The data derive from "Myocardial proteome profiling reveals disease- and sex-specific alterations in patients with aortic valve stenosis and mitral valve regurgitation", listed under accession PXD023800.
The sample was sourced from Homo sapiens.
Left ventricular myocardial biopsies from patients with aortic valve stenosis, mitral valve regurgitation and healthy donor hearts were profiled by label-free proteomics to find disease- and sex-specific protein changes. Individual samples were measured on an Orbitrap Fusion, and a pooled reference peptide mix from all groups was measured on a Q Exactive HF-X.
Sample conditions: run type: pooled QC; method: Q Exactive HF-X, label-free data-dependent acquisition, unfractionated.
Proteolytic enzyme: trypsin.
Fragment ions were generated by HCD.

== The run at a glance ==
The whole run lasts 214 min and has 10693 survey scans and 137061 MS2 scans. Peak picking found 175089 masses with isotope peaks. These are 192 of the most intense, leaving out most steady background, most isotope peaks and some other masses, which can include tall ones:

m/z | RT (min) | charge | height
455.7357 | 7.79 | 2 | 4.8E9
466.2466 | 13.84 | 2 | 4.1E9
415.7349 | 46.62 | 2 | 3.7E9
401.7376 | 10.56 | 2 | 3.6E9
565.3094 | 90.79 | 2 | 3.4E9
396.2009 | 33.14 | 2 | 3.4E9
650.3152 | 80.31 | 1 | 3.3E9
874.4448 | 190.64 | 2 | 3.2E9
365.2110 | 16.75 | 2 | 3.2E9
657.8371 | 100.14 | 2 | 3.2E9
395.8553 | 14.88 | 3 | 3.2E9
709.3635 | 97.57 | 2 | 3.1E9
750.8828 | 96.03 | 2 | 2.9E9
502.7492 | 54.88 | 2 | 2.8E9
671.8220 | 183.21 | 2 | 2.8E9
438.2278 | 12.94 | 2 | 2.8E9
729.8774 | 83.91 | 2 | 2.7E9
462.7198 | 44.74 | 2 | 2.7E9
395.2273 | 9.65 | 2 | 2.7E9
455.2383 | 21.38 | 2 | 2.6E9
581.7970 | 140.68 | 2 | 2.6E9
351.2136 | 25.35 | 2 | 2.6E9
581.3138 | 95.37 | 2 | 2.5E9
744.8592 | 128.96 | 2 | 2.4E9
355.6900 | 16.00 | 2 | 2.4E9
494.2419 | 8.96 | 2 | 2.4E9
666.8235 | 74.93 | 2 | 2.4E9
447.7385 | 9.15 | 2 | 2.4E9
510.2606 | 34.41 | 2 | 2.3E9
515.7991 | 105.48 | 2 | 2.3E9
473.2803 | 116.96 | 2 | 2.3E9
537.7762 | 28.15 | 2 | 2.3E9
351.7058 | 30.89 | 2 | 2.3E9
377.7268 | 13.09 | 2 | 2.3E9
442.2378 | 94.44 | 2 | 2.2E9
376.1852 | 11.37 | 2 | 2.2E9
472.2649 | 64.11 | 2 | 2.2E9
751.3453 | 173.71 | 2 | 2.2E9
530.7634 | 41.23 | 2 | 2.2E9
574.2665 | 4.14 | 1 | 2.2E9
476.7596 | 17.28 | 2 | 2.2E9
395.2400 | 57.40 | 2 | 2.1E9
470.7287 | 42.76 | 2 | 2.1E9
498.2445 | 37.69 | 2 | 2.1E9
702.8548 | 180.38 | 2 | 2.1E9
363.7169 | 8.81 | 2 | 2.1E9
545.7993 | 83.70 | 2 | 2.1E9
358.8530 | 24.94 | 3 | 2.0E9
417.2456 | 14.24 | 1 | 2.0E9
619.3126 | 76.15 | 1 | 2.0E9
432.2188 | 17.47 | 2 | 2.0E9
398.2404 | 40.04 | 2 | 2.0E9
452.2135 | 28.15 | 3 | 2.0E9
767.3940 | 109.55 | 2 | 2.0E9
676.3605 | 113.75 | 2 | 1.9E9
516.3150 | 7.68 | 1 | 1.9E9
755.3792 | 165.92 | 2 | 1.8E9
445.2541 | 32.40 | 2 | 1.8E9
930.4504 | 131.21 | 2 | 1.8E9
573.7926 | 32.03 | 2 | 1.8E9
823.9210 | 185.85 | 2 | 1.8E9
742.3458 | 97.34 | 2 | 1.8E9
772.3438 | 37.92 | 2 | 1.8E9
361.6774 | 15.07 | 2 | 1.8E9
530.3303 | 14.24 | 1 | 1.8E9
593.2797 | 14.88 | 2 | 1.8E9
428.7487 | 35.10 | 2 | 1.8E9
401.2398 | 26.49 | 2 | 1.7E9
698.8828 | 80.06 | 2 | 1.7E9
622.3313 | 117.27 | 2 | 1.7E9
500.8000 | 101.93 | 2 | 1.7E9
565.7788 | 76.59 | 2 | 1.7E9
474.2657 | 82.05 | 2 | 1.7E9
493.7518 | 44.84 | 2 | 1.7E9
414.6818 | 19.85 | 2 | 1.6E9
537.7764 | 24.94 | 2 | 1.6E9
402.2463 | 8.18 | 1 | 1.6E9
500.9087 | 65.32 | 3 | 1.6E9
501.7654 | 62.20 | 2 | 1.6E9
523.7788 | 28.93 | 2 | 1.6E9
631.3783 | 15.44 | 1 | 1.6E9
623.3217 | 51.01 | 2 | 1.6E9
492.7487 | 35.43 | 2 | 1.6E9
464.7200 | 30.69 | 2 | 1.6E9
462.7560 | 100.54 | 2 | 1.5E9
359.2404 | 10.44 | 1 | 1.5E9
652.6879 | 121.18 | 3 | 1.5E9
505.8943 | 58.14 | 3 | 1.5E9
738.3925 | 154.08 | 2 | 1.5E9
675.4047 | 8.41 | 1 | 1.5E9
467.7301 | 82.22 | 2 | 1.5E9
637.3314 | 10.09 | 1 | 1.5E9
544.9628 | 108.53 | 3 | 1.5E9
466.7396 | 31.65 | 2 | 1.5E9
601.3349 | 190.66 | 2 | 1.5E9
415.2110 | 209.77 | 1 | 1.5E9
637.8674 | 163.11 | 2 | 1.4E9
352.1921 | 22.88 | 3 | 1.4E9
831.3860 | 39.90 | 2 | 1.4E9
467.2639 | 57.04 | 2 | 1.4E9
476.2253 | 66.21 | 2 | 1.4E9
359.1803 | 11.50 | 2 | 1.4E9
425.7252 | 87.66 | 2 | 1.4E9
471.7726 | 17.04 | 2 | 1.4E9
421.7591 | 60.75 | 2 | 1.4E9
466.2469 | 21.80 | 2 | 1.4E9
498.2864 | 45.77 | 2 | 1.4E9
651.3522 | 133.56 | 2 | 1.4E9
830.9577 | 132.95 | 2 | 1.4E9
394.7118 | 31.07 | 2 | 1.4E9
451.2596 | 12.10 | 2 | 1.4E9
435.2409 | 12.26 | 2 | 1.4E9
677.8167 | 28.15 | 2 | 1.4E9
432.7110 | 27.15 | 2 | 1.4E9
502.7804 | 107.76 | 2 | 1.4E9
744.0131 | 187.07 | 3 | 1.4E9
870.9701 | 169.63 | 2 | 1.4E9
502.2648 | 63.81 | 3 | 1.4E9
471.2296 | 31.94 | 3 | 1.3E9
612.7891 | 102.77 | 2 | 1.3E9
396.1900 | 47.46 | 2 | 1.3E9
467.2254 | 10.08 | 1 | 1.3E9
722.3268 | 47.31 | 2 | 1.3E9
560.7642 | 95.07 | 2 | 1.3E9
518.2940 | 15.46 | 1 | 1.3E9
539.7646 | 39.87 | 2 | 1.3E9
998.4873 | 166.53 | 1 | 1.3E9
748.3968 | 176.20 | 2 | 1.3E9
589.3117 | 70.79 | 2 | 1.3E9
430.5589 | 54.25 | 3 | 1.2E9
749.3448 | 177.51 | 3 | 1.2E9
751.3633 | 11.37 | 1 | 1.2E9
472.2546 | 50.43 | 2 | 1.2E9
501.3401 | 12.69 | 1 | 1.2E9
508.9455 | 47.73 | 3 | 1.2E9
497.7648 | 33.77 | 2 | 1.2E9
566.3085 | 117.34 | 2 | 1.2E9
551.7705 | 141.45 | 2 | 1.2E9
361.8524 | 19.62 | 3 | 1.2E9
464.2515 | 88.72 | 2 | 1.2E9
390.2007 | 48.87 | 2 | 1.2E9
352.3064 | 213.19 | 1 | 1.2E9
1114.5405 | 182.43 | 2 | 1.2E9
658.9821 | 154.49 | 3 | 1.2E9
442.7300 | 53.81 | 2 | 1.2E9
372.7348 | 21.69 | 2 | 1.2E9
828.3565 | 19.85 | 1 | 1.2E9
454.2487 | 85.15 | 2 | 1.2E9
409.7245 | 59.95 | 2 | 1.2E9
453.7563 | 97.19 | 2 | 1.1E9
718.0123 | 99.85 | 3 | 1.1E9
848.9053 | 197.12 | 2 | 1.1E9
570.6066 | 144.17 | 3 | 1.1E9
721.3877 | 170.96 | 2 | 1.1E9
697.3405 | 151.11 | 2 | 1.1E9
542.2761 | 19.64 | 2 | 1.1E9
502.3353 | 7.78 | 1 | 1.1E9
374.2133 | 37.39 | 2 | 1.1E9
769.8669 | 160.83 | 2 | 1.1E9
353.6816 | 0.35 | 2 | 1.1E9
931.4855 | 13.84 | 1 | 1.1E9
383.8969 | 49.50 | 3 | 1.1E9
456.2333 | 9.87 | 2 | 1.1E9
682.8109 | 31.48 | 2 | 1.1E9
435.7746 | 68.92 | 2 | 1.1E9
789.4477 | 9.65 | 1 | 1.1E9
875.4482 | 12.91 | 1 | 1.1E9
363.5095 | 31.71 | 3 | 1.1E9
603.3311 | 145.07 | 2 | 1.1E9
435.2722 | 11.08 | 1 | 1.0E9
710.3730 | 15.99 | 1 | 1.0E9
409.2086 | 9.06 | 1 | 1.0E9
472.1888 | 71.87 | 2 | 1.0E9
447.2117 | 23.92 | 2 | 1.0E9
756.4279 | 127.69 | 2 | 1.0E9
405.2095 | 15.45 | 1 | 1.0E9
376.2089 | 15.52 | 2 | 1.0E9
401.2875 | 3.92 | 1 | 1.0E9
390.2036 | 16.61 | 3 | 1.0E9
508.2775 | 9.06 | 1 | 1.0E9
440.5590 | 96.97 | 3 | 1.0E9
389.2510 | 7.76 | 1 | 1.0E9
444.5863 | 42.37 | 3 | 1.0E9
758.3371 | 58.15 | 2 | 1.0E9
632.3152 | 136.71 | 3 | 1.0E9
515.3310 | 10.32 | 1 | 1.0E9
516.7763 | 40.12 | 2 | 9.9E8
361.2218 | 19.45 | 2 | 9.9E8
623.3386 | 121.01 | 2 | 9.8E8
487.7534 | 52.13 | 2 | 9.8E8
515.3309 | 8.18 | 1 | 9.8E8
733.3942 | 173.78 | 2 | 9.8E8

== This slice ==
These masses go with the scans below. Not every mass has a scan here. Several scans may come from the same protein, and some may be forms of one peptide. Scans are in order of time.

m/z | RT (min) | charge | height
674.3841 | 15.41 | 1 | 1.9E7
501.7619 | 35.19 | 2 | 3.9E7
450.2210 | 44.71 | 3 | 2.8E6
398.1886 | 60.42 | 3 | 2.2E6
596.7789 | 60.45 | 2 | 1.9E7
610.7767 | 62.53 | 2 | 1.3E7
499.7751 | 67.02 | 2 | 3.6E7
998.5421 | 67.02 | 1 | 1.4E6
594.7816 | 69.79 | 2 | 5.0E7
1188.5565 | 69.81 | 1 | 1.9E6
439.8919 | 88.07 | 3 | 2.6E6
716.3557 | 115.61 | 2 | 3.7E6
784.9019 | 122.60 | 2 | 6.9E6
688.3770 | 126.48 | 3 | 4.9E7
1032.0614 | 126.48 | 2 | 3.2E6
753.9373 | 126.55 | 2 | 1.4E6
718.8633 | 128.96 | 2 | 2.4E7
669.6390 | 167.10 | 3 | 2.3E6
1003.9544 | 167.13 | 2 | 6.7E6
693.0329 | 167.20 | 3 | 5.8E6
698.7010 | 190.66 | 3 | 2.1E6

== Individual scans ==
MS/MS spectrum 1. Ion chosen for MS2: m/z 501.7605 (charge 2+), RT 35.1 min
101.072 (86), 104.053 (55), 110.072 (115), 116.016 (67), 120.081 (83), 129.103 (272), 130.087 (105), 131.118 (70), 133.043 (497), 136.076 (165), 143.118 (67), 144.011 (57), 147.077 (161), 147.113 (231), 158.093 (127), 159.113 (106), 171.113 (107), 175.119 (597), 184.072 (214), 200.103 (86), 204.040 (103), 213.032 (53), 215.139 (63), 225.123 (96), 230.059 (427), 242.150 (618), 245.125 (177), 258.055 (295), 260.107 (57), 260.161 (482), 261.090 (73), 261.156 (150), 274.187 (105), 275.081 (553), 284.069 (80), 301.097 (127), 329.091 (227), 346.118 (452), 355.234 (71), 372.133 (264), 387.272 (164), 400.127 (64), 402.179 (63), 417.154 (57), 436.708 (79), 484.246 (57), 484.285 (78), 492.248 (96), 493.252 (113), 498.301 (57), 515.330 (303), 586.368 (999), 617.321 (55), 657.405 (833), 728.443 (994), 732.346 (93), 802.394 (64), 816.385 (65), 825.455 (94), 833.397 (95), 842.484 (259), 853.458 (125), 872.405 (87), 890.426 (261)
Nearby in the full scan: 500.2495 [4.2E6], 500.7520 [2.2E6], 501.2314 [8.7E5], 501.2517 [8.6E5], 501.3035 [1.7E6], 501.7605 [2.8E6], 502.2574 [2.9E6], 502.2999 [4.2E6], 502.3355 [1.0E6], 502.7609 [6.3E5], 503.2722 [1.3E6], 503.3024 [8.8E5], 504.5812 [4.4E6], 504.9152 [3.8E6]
Match: C[Carbamidomethyl]NAAAQLVR
Conf.: confident
Source protein: Titin (TTN, Q8WZ42)
Fragment assignments: 175.119 [y1 +R], 274.187 [y2 +V], 387.272 [y3 +L], 515.330 [y4 +Q], 586.368 [y5 +A], 657.405 [y6 +A], 728.443 [y7 +A], 842.484 [y8 +N], 275.081 [b2 +C[Carbamidomethyl]N], 346.118 [b3 +A], 417.154 [b4 +A], 158.093 [y1-NH3], 498.301 [y4-NH3], 825.455 [y8-NH3], 258.055 [b2-NH3], 329.091 [b3-NH3], 400.127 [b4-NH3], 133.043 [a1], 493.252 [p-NH3++], 200.103 [int. AQ], 242.150 [int. QL], 101.072 [imm(Q)]

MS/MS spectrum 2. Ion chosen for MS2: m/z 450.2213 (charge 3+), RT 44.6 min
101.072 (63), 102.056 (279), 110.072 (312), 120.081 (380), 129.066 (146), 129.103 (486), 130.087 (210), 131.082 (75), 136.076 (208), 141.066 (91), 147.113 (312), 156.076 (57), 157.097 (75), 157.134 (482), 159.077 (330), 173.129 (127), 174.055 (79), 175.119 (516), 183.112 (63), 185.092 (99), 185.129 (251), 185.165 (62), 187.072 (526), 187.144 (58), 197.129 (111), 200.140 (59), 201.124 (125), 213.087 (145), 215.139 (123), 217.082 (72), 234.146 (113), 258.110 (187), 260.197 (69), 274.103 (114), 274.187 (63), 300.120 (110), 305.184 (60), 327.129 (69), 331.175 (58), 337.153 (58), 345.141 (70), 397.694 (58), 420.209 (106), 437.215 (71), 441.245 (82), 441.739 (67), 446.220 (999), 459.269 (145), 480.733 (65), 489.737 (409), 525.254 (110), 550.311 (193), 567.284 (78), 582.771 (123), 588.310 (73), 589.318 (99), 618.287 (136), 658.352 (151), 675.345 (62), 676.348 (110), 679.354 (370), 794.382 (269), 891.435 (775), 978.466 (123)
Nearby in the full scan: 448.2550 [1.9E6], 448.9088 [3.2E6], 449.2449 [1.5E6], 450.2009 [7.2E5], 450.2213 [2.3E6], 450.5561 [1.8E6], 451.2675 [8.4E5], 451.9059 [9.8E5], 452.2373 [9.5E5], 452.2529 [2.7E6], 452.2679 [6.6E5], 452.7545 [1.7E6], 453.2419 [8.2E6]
Match: IADASPDEGW[Trp->Kynurenin]KR
Conf.: fairly confident
Source protein: Titin (TTN, Q8WZ42)
Fragment assignments: 175.119 [y1 +R], 550.311 [y4 +GW[Trp->Kynurenin]K], 679.354 [y5 +E], 794.382 [y6 +D], 397.694 [y6++], 891.435 [y7 +P], 446.220 [y7++], 978.466 [y8 +S], 489.737 [y8++], 525.254 [y9++ +A], 582.771 [y10++ +D], 618.287 [y11++ +A], 185.129 [b2 +IA], 331.175 [y5-H2O++], 437.215 [y7-H2O++], 480.733 [y8-H2O++], 157.134 [a2], 131.082 [int. AS-CO], 141.066 [int. AS-H2O], 157.097 [int. SP-CO], 159.077 [int. AS], 185.092 [int. SP], 187.072 [int. AD], 213.087 [int. PD], 258.110 [int. ADA], 274.103 [int. DAS], 300.120 [int. SPD], 345.141 [int. ADAS], 102.056 [imm(E)]

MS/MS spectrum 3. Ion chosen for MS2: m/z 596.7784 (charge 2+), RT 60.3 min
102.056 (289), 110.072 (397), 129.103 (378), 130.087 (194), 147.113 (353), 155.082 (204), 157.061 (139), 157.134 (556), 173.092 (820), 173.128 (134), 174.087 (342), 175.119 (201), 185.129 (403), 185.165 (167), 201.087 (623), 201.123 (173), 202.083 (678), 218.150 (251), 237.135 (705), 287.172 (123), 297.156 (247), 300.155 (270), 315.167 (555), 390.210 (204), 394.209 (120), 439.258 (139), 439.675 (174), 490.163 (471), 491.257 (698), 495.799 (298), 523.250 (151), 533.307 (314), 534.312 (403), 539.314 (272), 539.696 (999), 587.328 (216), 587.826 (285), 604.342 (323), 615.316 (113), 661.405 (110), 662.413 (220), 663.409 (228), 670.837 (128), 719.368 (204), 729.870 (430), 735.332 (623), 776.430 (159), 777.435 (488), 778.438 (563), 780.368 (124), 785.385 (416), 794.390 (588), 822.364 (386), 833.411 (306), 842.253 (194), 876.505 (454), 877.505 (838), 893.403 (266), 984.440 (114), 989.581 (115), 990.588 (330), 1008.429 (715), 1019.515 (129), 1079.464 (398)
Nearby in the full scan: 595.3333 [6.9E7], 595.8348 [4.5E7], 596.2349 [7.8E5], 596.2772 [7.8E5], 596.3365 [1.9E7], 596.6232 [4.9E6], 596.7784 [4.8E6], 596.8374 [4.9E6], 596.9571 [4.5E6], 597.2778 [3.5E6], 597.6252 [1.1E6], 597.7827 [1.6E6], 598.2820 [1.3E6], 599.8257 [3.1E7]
Relative to scan 2, the neutral mass is about 156.10 Da lighter. The peaks in common include that scan's b2. Shifted by that mass: scan 2's y4 to 394.209 (y3 here), y5 to 523.250 (y4 here), y7 to 735.332 (y6 here), y8 to 822.364 (y7 here).
Match: IADASPDEGW[Trp->Kynurenin]K
Conf.: fairly confident
Source protein: Titin (TTN, Q8WZ42)
Fragment assignments: 147.113 [y1 +K], 394.209 [y3 +GW[Trp->Kynurenin]], 523.250 [y4 +E], 735.332 [y6 +PD], 822.364 [y7 +S], 893.403 [y8 +A], 1008.429 [y9 +D], 1079.464 [y10 +A], 185.129 [b2 +IA], 300.155 [b3 +D], 129.103 [y1-H2O], 130.087 [y1-NH3], 157.134 [a2], 102.056 [imm(E)]

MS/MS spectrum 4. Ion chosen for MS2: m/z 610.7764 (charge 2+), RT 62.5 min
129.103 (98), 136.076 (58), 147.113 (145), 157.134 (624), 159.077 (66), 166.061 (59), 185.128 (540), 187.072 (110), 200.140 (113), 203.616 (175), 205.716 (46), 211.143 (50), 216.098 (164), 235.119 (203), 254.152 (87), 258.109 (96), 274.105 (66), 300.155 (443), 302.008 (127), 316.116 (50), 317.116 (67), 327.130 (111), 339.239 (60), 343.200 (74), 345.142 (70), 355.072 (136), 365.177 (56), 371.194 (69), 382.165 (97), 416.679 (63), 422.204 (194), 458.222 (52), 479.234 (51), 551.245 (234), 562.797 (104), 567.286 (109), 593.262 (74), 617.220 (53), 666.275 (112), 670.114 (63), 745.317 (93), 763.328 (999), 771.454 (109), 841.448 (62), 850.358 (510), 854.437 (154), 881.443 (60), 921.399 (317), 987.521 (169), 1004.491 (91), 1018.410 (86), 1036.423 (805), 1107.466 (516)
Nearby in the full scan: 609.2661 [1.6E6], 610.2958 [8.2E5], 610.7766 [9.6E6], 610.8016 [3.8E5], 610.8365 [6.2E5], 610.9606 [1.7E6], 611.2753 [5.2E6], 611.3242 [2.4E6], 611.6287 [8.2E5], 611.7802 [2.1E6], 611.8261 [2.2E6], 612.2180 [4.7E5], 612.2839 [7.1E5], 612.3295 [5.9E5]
Relative to scan 3, the neutral mass is about 28.00 Da heavier. Shared peaks include scan 3's b2, b3 and y1. Shifted by that mass: that scan's y3 to 422.204, y4 to 551.245, y6 to 763.328, y7 to 850.358, y8 to 921.399.
Match: IADASPDEGW[Dioxidation]K
Conf.: fairly confident
Source protein: Titin (TTN, Q8WZ42)
Fragment assignments: 147.113 [y1 +K], 365.177 [y2 +W[Dioxidation]], 422.204 [y3 +G], 551.245 [y4 +E], 666.275 [y5 +D], 763.328 [y6 +P], 382.165 [y6++], 850.358 [y7 +S], 921.399 [y8 +A], 1036.423 [y9 +D], 1107.466 [y10 +A], 185.128 [b2 +IA], 300.155 [b3 +D], 371.194 [b4 +A], 458.222 [b5 +S], 129.103 [y1-H2O], 745.317 [y6-H2O], 416.679 [y7-H2O++], 1018.410 [y9-H2O], 157.134 [a2], 343.200 [a4], 159.077 [int. AS], 187.072 [int. AD], 258.109 [int. ADA], 274.105 [int. DAS], 345.142 [int. ADAS], 617.220 [int. PDEGW[Dioxidation]]

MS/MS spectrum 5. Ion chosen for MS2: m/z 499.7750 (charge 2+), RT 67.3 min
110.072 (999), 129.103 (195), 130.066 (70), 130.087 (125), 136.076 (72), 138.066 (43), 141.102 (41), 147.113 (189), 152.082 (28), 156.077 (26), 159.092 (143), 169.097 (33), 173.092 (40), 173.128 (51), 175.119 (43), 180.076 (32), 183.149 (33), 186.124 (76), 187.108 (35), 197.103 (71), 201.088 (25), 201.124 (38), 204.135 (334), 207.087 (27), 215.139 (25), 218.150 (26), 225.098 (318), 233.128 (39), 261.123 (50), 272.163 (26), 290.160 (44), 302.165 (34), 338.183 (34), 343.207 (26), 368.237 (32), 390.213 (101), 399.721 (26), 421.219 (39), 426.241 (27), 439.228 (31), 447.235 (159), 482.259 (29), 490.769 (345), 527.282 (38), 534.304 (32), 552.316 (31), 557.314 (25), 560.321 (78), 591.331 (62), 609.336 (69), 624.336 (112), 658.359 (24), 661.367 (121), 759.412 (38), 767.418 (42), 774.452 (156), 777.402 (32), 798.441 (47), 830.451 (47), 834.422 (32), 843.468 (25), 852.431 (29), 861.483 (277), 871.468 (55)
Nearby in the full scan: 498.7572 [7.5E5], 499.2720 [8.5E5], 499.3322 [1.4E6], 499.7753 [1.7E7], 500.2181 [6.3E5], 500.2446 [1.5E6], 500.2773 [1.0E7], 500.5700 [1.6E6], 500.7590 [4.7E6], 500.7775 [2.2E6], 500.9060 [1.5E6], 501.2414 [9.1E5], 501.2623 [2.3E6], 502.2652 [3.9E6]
Match: HSITLGWGK
Conf.: confident
Source protein: Titin (TTN, Q8WZ42)
Fragment assignments: 147.113 [y1 +K], 204.135 [y2 +G], 390.213 [y3 +W], 447.235 [y4 +G], 560.321 [y5 +L], 661.367 [y6 +T], 774.452 [y7 +I], 861.483 [y8 +S], 225.098 [b2 +HS], 338.183 [b3 +I], 439.228 [b4 +T], 552.316 [b5 +L], 609.336 [b6 +G], 852.431 [b8 +WG], 129.103 [y1-H2O], 130.087 [y1-NH3], 186.124 [y2-H2O], 187.108 [y2-NH3], 843.468 [y8-H2O], 207.087 [b2-H2O], 421.219 [b4-H2O], 534.304 [b5-H2O], 591.331 [b6-H2O], 777.402 [b7-H2O], 834.422 [b8-H2O], 197.103 [a2], 490.769 [p-H2O++], 173.128 [int. SI-CO], 201.124 [int. SI], 215.139 [int. IT], 272.163 [int. TLG], 110.072 [imm(H)], 159.092 [imm(W)]

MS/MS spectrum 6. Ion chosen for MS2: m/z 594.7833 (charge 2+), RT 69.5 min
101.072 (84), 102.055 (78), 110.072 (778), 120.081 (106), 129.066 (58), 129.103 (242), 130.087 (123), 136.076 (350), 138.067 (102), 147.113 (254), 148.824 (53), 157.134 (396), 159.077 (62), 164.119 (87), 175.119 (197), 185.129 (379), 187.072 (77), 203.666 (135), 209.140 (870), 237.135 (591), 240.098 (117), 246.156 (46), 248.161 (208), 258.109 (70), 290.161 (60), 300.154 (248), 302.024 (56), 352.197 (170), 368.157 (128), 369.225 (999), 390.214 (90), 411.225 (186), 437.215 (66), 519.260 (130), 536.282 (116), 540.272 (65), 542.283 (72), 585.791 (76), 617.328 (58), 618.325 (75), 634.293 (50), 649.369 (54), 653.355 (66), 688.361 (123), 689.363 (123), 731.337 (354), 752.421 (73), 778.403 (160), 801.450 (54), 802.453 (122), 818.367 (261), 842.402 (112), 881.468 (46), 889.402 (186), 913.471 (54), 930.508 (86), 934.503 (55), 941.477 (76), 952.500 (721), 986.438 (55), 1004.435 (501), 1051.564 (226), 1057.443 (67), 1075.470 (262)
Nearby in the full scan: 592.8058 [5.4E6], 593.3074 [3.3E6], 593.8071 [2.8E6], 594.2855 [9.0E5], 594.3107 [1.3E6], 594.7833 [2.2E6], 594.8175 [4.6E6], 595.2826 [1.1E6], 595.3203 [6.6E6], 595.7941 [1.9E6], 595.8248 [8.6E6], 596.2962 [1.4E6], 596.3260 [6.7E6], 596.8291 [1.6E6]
Relative to scan 3, the neutral mass is about 3.99 Da lighter. Shared peaks include scan 3's b2, b3 and y1. Shifted by that mass: scan 3's y3 to 390.214, y4 to 519.260, y6 to 731.337, y7 to 818.367, y8 to 889.402.
Match: IADASPDEGWK
Conf.: confident
Source protein: Titin (TTN, Q8WZ42)
Fragment assignments: 147.113 [y1 +K], 390.214 [y3 +GW], 519.260 [y4 +E], 731.337 [y6 +PD], 818.367 [y7 +S], 889.402 [y8 +A], 1004.435 [y9 +D], 1075.470 [y10 +A], 185.129 [b2 +IA], 300.154 [b3 +D], 129.103 [y1-H2O], 130.087 [y1-NH3], 157.134 [a2], 258.109 [int. ADA], 102.055 [imm(E)]

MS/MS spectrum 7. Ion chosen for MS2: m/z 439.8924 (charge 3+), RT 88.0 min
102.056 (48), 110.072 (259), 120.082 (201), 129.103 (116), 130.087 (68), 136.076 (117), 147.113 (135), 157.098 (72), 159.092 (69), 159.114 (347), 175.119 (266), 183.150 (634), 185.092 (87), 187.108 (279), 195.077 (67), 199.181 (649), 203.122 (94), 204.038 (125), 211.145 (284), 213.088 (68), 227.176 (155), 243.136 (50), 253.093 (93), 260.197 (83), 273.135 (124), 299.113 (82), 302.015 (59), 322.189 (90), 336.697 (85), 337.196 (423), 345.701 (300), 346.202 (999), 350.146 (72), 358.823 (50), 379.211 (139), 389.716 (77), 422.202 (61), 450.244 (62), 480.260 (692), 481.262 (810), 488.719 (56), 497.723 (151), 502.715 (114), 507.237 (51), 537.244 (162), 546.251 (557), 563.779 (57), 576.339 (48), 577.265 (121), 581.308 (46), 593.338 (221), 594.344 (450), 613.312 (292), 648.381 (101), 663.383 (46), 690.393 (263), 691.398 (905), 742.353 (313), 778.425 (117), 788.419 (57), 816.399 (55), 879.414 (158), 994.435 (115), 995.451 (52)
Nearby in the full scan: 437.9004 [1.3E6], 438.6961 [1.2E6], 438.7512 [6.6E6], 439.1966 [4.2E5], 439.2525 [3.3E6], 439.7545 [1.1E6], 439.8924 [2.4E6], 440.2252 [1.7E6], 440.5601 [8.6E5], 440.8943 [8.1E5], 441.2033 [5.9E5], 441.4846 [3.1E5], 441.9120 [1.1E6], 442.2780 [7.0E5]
Match: LLPDHEYQFR
Conf.: confident
Source protein: Titin (TTN, Q8WZ42)
Fragment assignments: 175.119 [y1 +R], 322.189 [y2 +F], 450.244 [y3 +Q], 613.312 [y4 +Y], 742.353 [y5 +E], 879.414 [y6 +H], 994.435 [y7 +D], 497.723 [y7++], 546.251 [y8++ +P], 227.176 [b2 +LL], 488.719 [y7-H2O++], 537.244 [y8-H2O++], 199.181 [a2], 350.146 [int. PDH], 102.056 [imm(E)], 110.072 [imm(H)], 120.082 [imm(F)], 136.076 [imm(Y)]

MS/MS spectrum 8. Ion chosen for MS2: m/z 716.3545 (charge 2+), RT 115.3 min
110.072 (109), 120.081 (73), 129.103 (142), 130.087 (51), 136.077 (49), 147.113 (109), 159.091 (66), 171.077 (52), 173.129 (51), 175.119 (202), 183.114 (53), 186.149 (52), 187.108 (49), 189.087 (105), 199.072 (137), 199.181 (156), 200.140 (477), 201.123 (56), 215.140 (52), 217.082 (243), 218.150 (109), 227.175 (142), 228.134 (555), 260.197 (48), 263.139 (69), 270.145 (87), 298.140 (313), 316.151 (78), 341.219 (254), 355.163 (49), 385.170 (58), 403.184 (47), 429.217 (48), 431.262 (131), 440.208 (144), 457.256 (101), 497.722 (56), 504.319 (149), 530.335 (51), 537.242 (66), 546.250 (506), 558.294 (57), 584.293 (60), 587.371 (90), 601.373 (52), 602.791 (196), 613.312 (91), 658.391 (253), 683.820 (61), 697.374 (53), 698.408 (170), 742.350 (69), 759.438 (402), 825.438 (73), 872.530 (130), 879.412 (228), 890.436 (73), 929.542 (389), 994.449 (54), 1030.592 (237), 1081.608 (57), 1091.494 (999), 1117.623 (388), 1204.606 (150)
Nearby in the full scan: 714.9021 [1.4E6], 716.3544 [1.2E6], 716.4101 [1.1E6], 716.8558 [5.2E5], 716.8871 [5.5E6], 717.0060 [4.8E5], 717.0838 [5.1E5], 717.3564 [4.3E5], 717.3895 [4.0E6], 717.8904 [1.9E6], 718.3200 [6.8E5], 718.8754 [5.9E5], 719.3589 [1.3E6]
Compared with scan 7, this peptide measures about 114.04 Da heavier. Shared peaks include that scan's y1, y4, y5, y6, y7, y7++ and y8++. Moved by the same mass: that scan's b2 to 341.219 (b3 here).
Match: NLLPDHEYQFR
Conf.: confident
Source protein: Titin (TTN, Q8WZ42)
Fragment assignments: 175.119 [y1 +R], 613.312 [y4 +YQF], 742.350 [y5 +E], 879.412 [y6 +H], 440.208 [y6++], 994.449 [y7 +D], 497.722 [y7++], 1091.494 [y8 +P], 546.250 [y8++], 602.791 [y9++ +L], 228.134 [b2 +NL], 341.219 [b3 +L], 537.242 [y8-H2O++], 200.140 [a2], 199.181 [int. LL-CO], 227.175 [int. LL], 110.072 [imm(H)], 120.081 [imm(F)], 136.077 [imm(Y)]

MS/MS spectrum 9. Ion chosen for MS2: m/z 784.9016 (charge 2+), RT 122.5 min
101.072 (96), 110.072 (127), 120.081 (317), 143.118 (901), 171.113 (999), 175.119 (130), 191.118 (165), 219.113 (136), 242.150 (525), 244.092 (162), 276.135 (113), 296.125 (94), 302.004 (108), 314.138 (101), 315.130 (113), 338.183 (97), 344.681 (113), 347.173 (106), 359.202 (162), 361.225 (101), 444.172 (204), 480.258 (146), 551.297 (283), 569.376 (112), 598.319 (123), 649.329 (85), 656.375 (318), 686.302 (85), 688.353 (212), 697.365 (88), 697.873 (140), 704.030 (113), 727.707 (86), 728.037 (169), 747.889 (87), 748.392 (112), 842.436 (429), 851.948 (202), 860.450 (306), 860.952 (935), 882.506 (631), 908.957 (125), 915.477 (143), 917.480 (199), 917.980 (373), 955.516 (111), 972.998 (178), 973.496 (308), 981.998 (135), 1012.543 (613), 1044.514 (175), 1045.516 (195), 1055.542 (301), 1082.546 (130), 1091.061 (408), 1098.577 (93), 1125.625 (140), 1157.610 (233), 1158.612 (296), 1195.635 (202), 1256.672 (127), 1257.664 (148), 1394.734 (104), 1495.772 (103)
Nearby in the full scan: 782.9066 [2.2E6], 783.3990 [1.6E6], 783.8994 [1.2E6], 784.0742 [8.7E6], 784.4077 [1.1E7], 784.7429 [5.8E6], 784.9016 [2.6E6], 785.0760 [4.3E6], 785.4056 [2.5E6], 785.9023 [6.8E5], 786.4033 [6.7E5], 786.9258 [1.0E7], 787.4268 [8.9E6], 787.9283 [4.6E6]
Match: AENEIGIGEPSLPSR
Conf.: confident
Source protein: Titin (TTN, Q8WZ42)
Fragment assignments: 175.119 [y1 +R], 359.202 [y3 +PS], 656.375 [y6 +PSL], 842.436 [y8 +GE], 955.516 [y9 +I], 1012.543 [y10 +G], 1125.625 [y11 +I], 315.130 [b3 +AEN], 444.172 [b4 +E]

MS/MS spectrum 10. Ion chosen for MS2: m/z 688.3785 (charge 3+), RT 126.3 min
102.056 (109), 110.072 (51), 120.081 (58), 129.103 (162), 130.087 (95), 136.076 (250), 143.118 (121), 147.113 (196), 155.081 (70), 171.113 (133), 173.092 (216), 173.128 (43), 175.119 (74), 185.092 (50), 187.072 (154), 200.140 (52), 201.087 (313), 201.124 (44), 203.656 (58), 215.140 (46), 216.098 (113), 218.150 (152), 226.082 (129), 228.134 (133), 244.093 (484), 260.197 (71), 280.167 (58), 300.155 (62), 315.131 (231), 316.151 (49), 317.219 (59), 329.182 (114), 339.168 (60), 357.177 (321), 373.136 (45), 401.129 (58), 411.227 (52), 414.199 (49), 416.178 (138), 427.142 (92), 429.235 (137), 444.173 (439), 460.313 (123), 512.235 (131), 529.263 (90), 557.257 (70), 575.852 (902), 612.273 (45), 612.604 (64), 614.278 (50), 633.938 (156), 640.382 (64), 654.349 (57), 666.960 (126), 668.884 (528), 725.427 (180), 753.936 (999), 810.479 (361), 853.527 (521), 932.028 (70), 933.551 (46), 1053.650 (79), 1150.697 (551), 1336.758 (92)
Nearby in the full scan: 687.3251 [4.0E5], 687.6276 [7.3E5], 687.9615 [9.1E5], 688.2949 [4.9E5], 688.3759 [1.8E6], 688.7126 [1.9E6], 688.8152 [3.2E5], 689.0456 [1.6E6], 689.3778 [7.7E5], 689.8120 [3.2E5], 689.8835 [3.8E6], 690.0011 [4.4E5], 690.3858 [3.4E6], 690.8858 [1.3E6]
Relative to scan 9, this peptide measures about 494.33 Da heavier. Shared peaks include scan 9's b3 and b4. Moved by the same mass: that scan's y3 to 853.527 (y8 here), y6 to 1150.697 (y11 here), y8 to 1336.758 (y13 here).
Match: AENEIGIGEPSLPSRPVVAK
Conf.: confident
Source protein: Titin (TTN, Q8WZ42)
Fragment assignments: 147.113 [y1 +K], 218.150 [y2 +A], 317.219 [y3 +V], 853.527 [y8], 1053.650 [y10 +SL], 1150.697 [y11 +P], 575.852 [y11++], 1336.758 [y13 +GE], 668.884 [y13++], 725.427 [y14++ +I], 753.936 [y15++ +G], 810.479 [y16++ +I], 932.028 [y18++ +NE], 201.087 [b2 +AE], 315.131 [b3 +N], 444.173 [b4 +E], 557.257 [b5 +I], 614.278 [b6 +G], 129.103 [y1-H2O], 130.087 [y1-NH3], 200.140 [y2-H2O], 201.124 [y2-NH3], 427.142 [b4-NH3], 173.092 [a2], 416.178 [a4], 529.263 [a5], 143.118 [int. IG-CO], 171.113 [int. IG], 185.092 [int. PS], 187.072 [int. GE], 216.098 [int. EN-CO], 226.082 [int. EN-H2O], 228.134 [int. GIG], 244.093 [int. EN], 300.155 [int. EIG], 339.168 [int. NEI-H2O], 357.177 [int. NEI], 373.136 [int. ENE], 414.199 [int. NEIG], 102.056 [imm(E)]

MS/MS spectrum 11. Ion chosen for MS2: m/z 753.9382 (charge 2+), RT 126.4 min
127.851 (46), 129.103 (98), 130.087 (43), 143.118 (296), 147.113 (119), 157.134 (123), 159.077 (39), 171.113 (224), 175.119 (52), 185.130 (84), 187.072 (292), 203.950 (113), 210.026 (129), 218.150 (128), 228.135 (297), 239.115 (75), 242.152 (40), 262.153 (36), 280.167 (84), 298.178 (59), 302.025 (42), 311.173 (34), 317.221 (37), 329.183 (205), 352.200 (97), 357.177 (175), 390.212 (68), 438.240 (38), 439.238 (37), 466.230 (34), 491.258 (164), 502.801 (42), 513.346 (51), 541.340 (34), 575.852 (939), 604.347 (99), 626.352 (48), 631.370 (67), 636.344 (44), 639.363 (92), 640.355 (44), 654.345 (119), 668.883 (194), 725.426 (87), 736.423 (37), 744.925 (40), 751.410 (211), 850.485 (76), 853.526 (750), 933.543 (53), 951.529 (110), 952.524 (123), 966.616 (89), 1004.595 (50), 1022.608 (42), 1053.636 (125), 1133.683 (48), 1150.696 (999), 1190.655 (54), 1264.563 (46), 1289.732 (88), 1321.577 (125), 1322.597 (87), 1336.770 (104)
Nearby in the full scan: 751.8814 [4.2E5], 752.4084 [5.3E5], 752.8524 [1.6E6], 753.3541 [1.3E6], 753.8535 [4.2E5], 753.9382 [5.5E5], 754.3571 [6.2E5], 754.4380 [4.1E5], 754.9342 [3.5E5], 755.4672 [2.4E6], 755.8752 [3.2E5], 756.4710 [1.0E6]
Compared with scan 10, the neutral mass is about 556.25 Da lighter. Shared peaks include that scan's y3, y8, y10, y11, y11++, y13, y13++ and y14++.
Match: GIGEPSLPSRPVVAK
Conf.: confident
Source protein: Titin (TTN, Q8WZ42)
Fragment assignments: 147.113 [y1 +K], 218.150 [y2 +A], 317.221 [y3 +V], 513.346 [y5 +PV], 853.526 [y8 +PSR], 966.616 [y9 +L], 1053.636 [y10 +S], 1150.696 [y11 +P], 575.852 [y11++], 1336.770 [y13 +GE], 668.883 [y13++], 725.426 [y14++ +I], 171.113 [b2 +GI], 228.135 [b3 +G], 357.177 [b4 +E], 654.345 [b7 +PSL], 751.410 [b8 +P], 1190.655 [b12], 1289.732 [b13 +V], 129.103 [y1-H2O], 130.087 [y1-NH3], 1133.683 [y11-NH3], 631.370 [y12-H2O++], 636.344 [b7-H2O], 143.118 [a2], 329.183 [a4], 626.352 [a7], 744.925 [p-H2O++], 159.077 [int. GE-CO], 187.072 [int. GE], 280.167 [int. PSL-H2O], 298.178 [int. PSL]

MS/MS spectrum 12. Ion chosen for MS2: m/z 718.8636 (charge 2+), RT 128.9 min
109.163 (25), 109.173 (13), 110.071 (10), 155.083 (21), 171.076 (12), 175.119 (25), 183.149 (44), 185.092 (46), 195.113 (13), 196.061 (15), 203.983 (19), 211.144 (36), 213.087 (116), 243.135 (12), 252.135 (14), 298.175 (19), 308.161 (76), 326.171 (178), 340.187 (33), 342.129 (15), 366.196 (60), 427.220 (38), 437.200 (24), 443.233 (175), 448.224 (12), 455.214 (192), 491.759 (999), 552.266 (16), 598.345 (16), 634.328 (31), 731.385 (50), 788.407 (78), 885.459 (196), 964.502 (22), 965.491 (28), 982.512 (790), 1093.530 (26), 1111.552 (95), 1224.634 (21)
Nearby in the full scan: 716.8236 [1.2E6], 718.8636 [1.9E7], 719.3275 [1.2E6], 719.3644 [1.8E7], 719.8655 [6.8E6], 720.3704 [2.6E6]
Match: DPIEPPGPPTNFR
Conf.: confident
Source protein: Titin (TTN, Q8WZ42)
Fragment assignments: 175.119 [y1 +R], 634.328 [y5], 731.385 [y6 +P], 366.196 [y6++], 788.407 [y7 +G], 885.459 [y8 +P], 443.233 [y8++], 982.512 [y9 +P], 491.759 [y9++], 1111.552 [y10 +E], 1224.634 [y11 +I], 213.087 [b2 +DP], 326.171 [b3 +I], 455.214 [b4 +E], 552.266 [b5 +P], 964.502 [y9-H2O], 965.491 [y9-NH3], 308.161 [b3-H2O], 437.200 [b4-H2O], 185.092 [a2], 298.175 [a3], 427.220 [a4], 155.083 [int. PG], 183.149 [int. PI-CO], 195.113 [int. PP], 211.144 [int. PI], 243.135 [int. IE], 252.135 [int. PPG], 340.187 [int. PIE]

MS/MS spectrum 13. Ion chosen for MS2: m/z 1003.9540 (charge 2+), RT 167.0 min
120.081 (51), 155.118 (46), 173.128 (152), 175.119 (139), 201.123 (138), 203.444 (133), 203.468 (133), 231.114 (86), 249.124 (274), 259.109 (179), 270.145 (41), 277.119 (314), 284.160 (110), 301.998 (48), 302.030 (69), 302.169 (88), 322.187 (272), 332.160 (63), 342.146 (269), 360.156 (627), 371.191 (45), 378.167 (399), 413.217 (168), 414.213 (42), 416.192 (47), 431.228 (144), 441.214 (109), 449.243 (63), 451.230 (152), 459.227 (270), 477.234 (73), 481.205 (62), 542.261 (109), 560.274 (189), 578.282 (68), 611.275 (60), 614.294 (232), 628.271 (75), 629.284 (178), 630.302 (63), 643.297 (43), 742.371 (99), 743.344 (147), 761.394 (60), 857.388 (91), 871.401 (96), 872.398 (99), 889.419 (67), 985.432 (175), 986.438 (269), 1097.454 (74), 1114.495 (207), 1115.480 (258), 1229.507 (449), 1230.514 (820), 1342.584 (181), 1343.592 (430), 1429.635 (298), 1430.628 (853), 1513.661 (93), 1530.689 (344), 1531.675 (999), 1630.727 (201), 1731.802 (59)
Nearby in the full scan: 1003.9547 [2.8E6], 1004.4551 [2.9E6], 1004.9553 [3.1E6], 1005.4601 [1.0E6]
Match: EFTVTSLDENQEYEFR
Conf.: confident
Source protein: Titin (TTN, Q8WZ42)
Fragment assignments: 175.119 [y1 +R], 322.187 [y2 +F], 451.230 [y3 +E], 614.294 [y4 +Y], 743.344 [y5 +E], 871.401 [y6 +Q], 985.432 [y7 +N], 1229.507 [y9 +DE], 1342.584 [y10 +L], 1429.635 [y11 +S], 1530.689 [y12 +T], 277.119 [b2 +EF], 378.167 [b3 +T], 477.234 [b4 +V], 578.282 [b5 +T], 1097.454 [y8-NH3], 1513.661 [y12-NH3], 857.388 [y14-NH3++], 259.109 [b2-H2O], 360.156 [b3-H2O], 459.227 [b4-H2O], 560.274 [b5-H2O], 249.124 [a2], 449.243 [a4], 173.128 [int. TV-CO], 201.123 [int. TV], 284.160 [int. TVT-H2O], 302.169 [int. TVT], 120.081 [imm(F)], 872.398 [y6 isotope]

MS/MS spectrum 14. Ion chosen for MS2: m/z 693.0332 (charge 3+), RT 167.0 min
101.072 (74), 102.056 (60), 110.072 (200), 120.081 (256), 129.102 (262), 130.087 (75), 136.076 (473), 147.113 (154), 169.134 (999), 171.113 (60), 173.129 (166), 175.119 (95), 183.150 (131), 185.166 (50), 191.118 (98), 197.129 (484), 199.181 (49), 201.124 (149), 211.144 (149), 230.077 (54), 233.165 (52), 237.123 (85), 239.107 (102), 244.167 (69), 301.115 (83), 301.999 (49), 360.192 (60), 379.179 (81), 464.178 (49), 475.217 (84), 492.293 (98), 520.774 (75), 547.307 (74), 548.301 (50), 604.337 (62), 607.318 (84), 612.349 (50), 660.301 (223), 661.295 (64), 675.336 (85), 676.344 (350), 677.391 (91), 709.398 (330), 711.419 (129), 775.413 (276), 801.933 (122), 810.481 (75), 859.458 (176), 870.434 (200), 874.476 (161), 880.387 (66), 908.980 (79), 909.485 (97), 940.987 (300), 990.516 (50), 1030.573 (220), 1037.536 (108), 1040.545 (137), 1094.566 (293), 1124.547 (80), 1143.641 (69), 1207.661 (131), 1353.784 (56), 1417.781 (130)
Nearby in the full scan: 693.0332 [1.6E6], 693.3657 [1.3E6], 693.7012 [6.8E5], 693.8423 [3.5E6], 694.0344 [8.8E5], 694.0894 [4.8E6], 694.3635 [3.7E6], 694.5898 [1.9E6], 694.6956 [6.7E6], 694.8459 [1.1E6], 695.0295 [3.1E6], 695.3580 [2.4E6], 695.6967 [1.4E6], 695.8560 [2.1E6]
Match: PVYDGGAPIIGYVVEM[Oxidation]RPK
Conf.: confident
Source protein: Titin (TTN, Q8WZ42)
Fragment assignments: 147.113 [y1 +K], 244.167 [y2 +P], 547.307 [y4 +M[Oxidation]R], 676.344 [y5 +E], 775.413 [y6 +V], 874.476 [y7 +V], 1037.536 [y8 +Y], 1094.566 [y9 +G], 1207.661 [y10 +I], 604.337 [y10++], 1417.781 [y12 +PI], 709.398 [y12++], 801.933 [y15++ +GGA], 859.458 [y16++ +D], 940.987 [y17++ +Y], 990.516 [y18++ +V], 197.129 [b2 +PV], 360.192 [b3 +Y], 475.217 [b4 +D], 660.301 [b7 +GGA], 870.434 [b9 +PI], 1040.545 [b11 +IG], 129.102 [y1-H2O], 130.087 [y1-NH3], 612.349 [y5-CH4SO], 711.419 [y6-CH4SO], 810.481 [y7-CH4SO], 1030.573 [y9-CH4SO], 1353.784 [y12-CH4SO], 908.980 [y17-CH4SO++], 169.134 [a2], 171.113 [int. IG], 183.150 [int. PI-CO], 211.144 [int. PI], 230.077 [int. DGG], 301.115 [int. DGGA], 102.056 [imm(E)], 136.076 [imm(Y)], 909.485 [y17-CH4SO++ isotope]

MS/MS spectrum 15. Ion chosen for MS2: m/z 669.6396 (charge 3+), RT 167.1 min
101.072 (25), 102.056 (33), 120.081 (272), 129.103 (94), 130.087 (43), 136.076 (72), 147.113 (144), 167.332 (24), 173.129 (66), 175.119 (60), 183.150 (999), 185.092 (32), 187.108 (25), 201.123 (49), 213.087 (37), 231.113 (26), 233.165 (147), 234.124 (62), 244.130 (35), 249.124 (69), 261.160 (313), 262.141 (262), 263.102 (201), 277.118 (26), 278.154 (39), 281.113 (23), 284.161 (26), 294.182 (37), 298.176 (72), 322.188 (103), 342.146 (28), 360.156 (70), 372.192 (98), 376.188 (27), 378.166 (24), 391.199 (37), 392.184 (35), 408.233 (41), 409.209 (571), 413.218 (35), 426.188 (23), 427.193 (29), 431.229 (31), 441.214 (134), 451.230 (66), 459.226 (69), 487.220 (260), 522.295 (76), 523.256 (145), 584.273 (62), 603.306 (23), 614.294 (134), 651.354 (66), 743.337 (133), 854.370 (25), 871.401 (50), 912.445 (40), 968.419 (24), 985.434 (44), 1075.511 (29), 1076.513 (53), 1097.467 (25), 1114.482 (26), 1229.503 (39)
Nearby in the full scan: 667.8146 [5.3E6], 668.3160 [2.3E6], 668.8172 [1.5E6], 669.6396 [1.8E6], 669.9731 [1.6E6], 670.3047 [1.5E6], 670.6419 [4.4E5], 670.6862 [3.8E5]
The same neutral mass as scan 13, at another charge and at about the same time. Recurring here: scan 13's y1, y2, y3, y4, y5, y6, y7 and y9.
Match: EFTVTSLDENQEYEFR
Conf.: confident
Source protein: Titin (TTN, Q8WZ42)
Fragment assignments: 175.119 [y1 +R], 322.188 [y2 +F], 451.230 [y3 +E], 614.294 [y4 +Y], 743.337 [y5 +E], 871.401 [y6 +Q], 985.434 [y7 +N], 1114.482 [y8 +E], 1229.503 [y9 +D], 277.118 [b2 +EF], 378.166 [b3 +T], 854.370 [y6-NH3], 427.193 [y6-H2O++], 968.419 [y7-NH3], 360.156 [b3-H2O], 459.226 [b4-H2O], 102.056 [a1], 249.124 [a2], 101.072 [imm(Q)], 120.081 [imm(F)], 136.076 [imm(Y)]

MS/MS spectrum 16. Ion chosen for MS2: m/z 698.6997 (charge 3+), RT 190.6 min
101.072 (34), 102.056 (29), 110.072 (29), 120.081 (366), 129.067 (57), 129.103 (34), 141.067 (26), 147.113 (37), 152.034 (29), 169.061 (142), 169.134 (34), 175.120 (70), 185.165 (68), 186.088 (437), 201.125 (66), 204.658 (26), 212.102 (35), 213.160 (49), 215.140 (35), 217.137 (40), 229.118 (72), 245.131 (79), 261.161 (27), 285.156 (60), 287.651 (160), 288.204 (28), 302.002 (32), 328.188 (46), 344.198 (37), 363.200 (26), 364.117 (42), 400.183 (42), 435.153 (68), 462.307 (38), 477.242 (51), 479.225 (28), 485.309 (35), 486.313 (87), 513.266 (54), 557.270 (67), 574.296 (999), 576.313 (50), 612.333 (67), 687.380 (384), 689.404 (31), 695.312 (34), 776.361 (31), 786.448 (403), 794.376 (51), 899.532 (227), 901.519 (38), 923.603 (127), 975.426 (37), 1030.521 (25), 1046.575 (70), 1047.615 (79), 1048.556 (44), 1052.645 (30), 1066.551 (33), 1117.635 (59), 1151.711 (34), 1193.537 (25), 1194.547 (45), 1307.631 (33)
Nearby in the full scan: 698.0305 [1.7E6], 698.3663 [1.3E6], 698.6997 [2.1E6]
Match: GQVDLVDTM[Oxidation]AFLVIPNSTR via the M+2 peak
Conf.: confident
Source protein: Titin (TTN, Q8WZ42)
Fragment assignments: 175.120 [y1 +R], 363.200 [y3 +ST], 477.242 [y4 +N], 574.296 [y5 +P], 287.651 [y5++], 687.380 [y6 +I], 786.448 [y7 +V], 899.532 [y8 +L], 1117.635 [y10 +AF], 186.088 [b2 +GQ], 285.156 [b3 +V], 400.183 [b4 +D], 513.266 [b5 +L], 612.333 [b6 +V], 557.270 [y5-NH3], 169.061 [b2-NH3], 185.165 [int. LV-CO], 201.125 [int. DL-CO], 212.102 [int. PN], 213.160 [int. LV], 229.118 [int. DL], 261.161 [int. FL], 328.188 [int. VDL], 364.117 [int. DTM[Oxidation]], 435.153 [int. DTM[Oxidation]A], 101.072 [imm(Q)], 120.081 [imm(F)]

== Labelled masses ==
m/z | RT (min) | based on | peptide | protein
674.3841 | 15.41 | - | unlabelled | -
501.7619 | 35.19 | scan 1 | C[Carbamidomethyl]NAAAQLVR | TTN
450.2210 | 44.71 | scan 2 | IADASPDEGW[Trp->Kynurenin]KR | TTN
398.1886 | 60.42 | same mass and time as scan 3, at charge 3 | IADASPDEGW[Trp->Kynurenin]K | TTN
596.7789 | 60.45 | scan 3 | IADASPDEGW[Trp->Kynurenin]K | TTN
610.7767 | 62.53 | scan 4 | IADASPDEGW[Dioxidation]K | TTN
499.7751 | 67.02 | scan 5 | HSITLGWGK | TTN
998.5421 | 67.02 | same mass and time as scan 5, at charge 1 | HSITLGWGK | TTN
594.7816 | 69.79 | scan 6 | IADASPDEGWK | TTN
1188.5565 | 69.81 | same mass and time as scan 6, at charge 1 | IADASPDEGWK | TTN
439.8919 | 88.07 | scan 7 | LLPDHEYQFR | TTN
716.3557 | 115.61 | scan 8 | NLLPDHEYQFR | TTN
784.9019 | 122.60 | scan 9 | AENEIGIGEPSLPSR | TTN
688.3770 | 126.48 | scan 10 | AENEIGIGEPSLPSRPVVAK | TTN
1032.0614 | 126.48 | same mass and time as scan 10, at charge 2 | AENEIGIGEPSLPSRPVVAK | TTN
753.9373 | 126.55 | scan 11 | GIGEPSLPSRPVVAK | TTN
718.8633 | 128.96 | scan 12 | DPIEPPGPPTNFR | TTN
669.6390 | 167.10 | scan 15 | EFTVTSLDENQEYEFR | TTN
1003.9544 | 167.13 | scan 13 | EFTVTSLDENQEYEFR | TTN
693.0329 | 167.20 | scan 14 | PVYDGGAPIIGYVVEM[Oxidation]RPK | TTN
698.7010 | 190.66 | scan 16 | GQVDLVDTM[Oxidation]AFLVIPNSTR via the M+2 peak | TTN

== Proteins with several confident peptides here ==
- Scans 1, 2, 3, 4, 5, 6, 7, 8, 9, 10, 11, 12, 13, 14, 15 and 16: 13 peptides of Titin (TTN, Q8WZ42). These scans cover residues 19386-19396, 19399-19431, 19438-19486, 19488-19503 and 19579-19597 of its 34350 residues.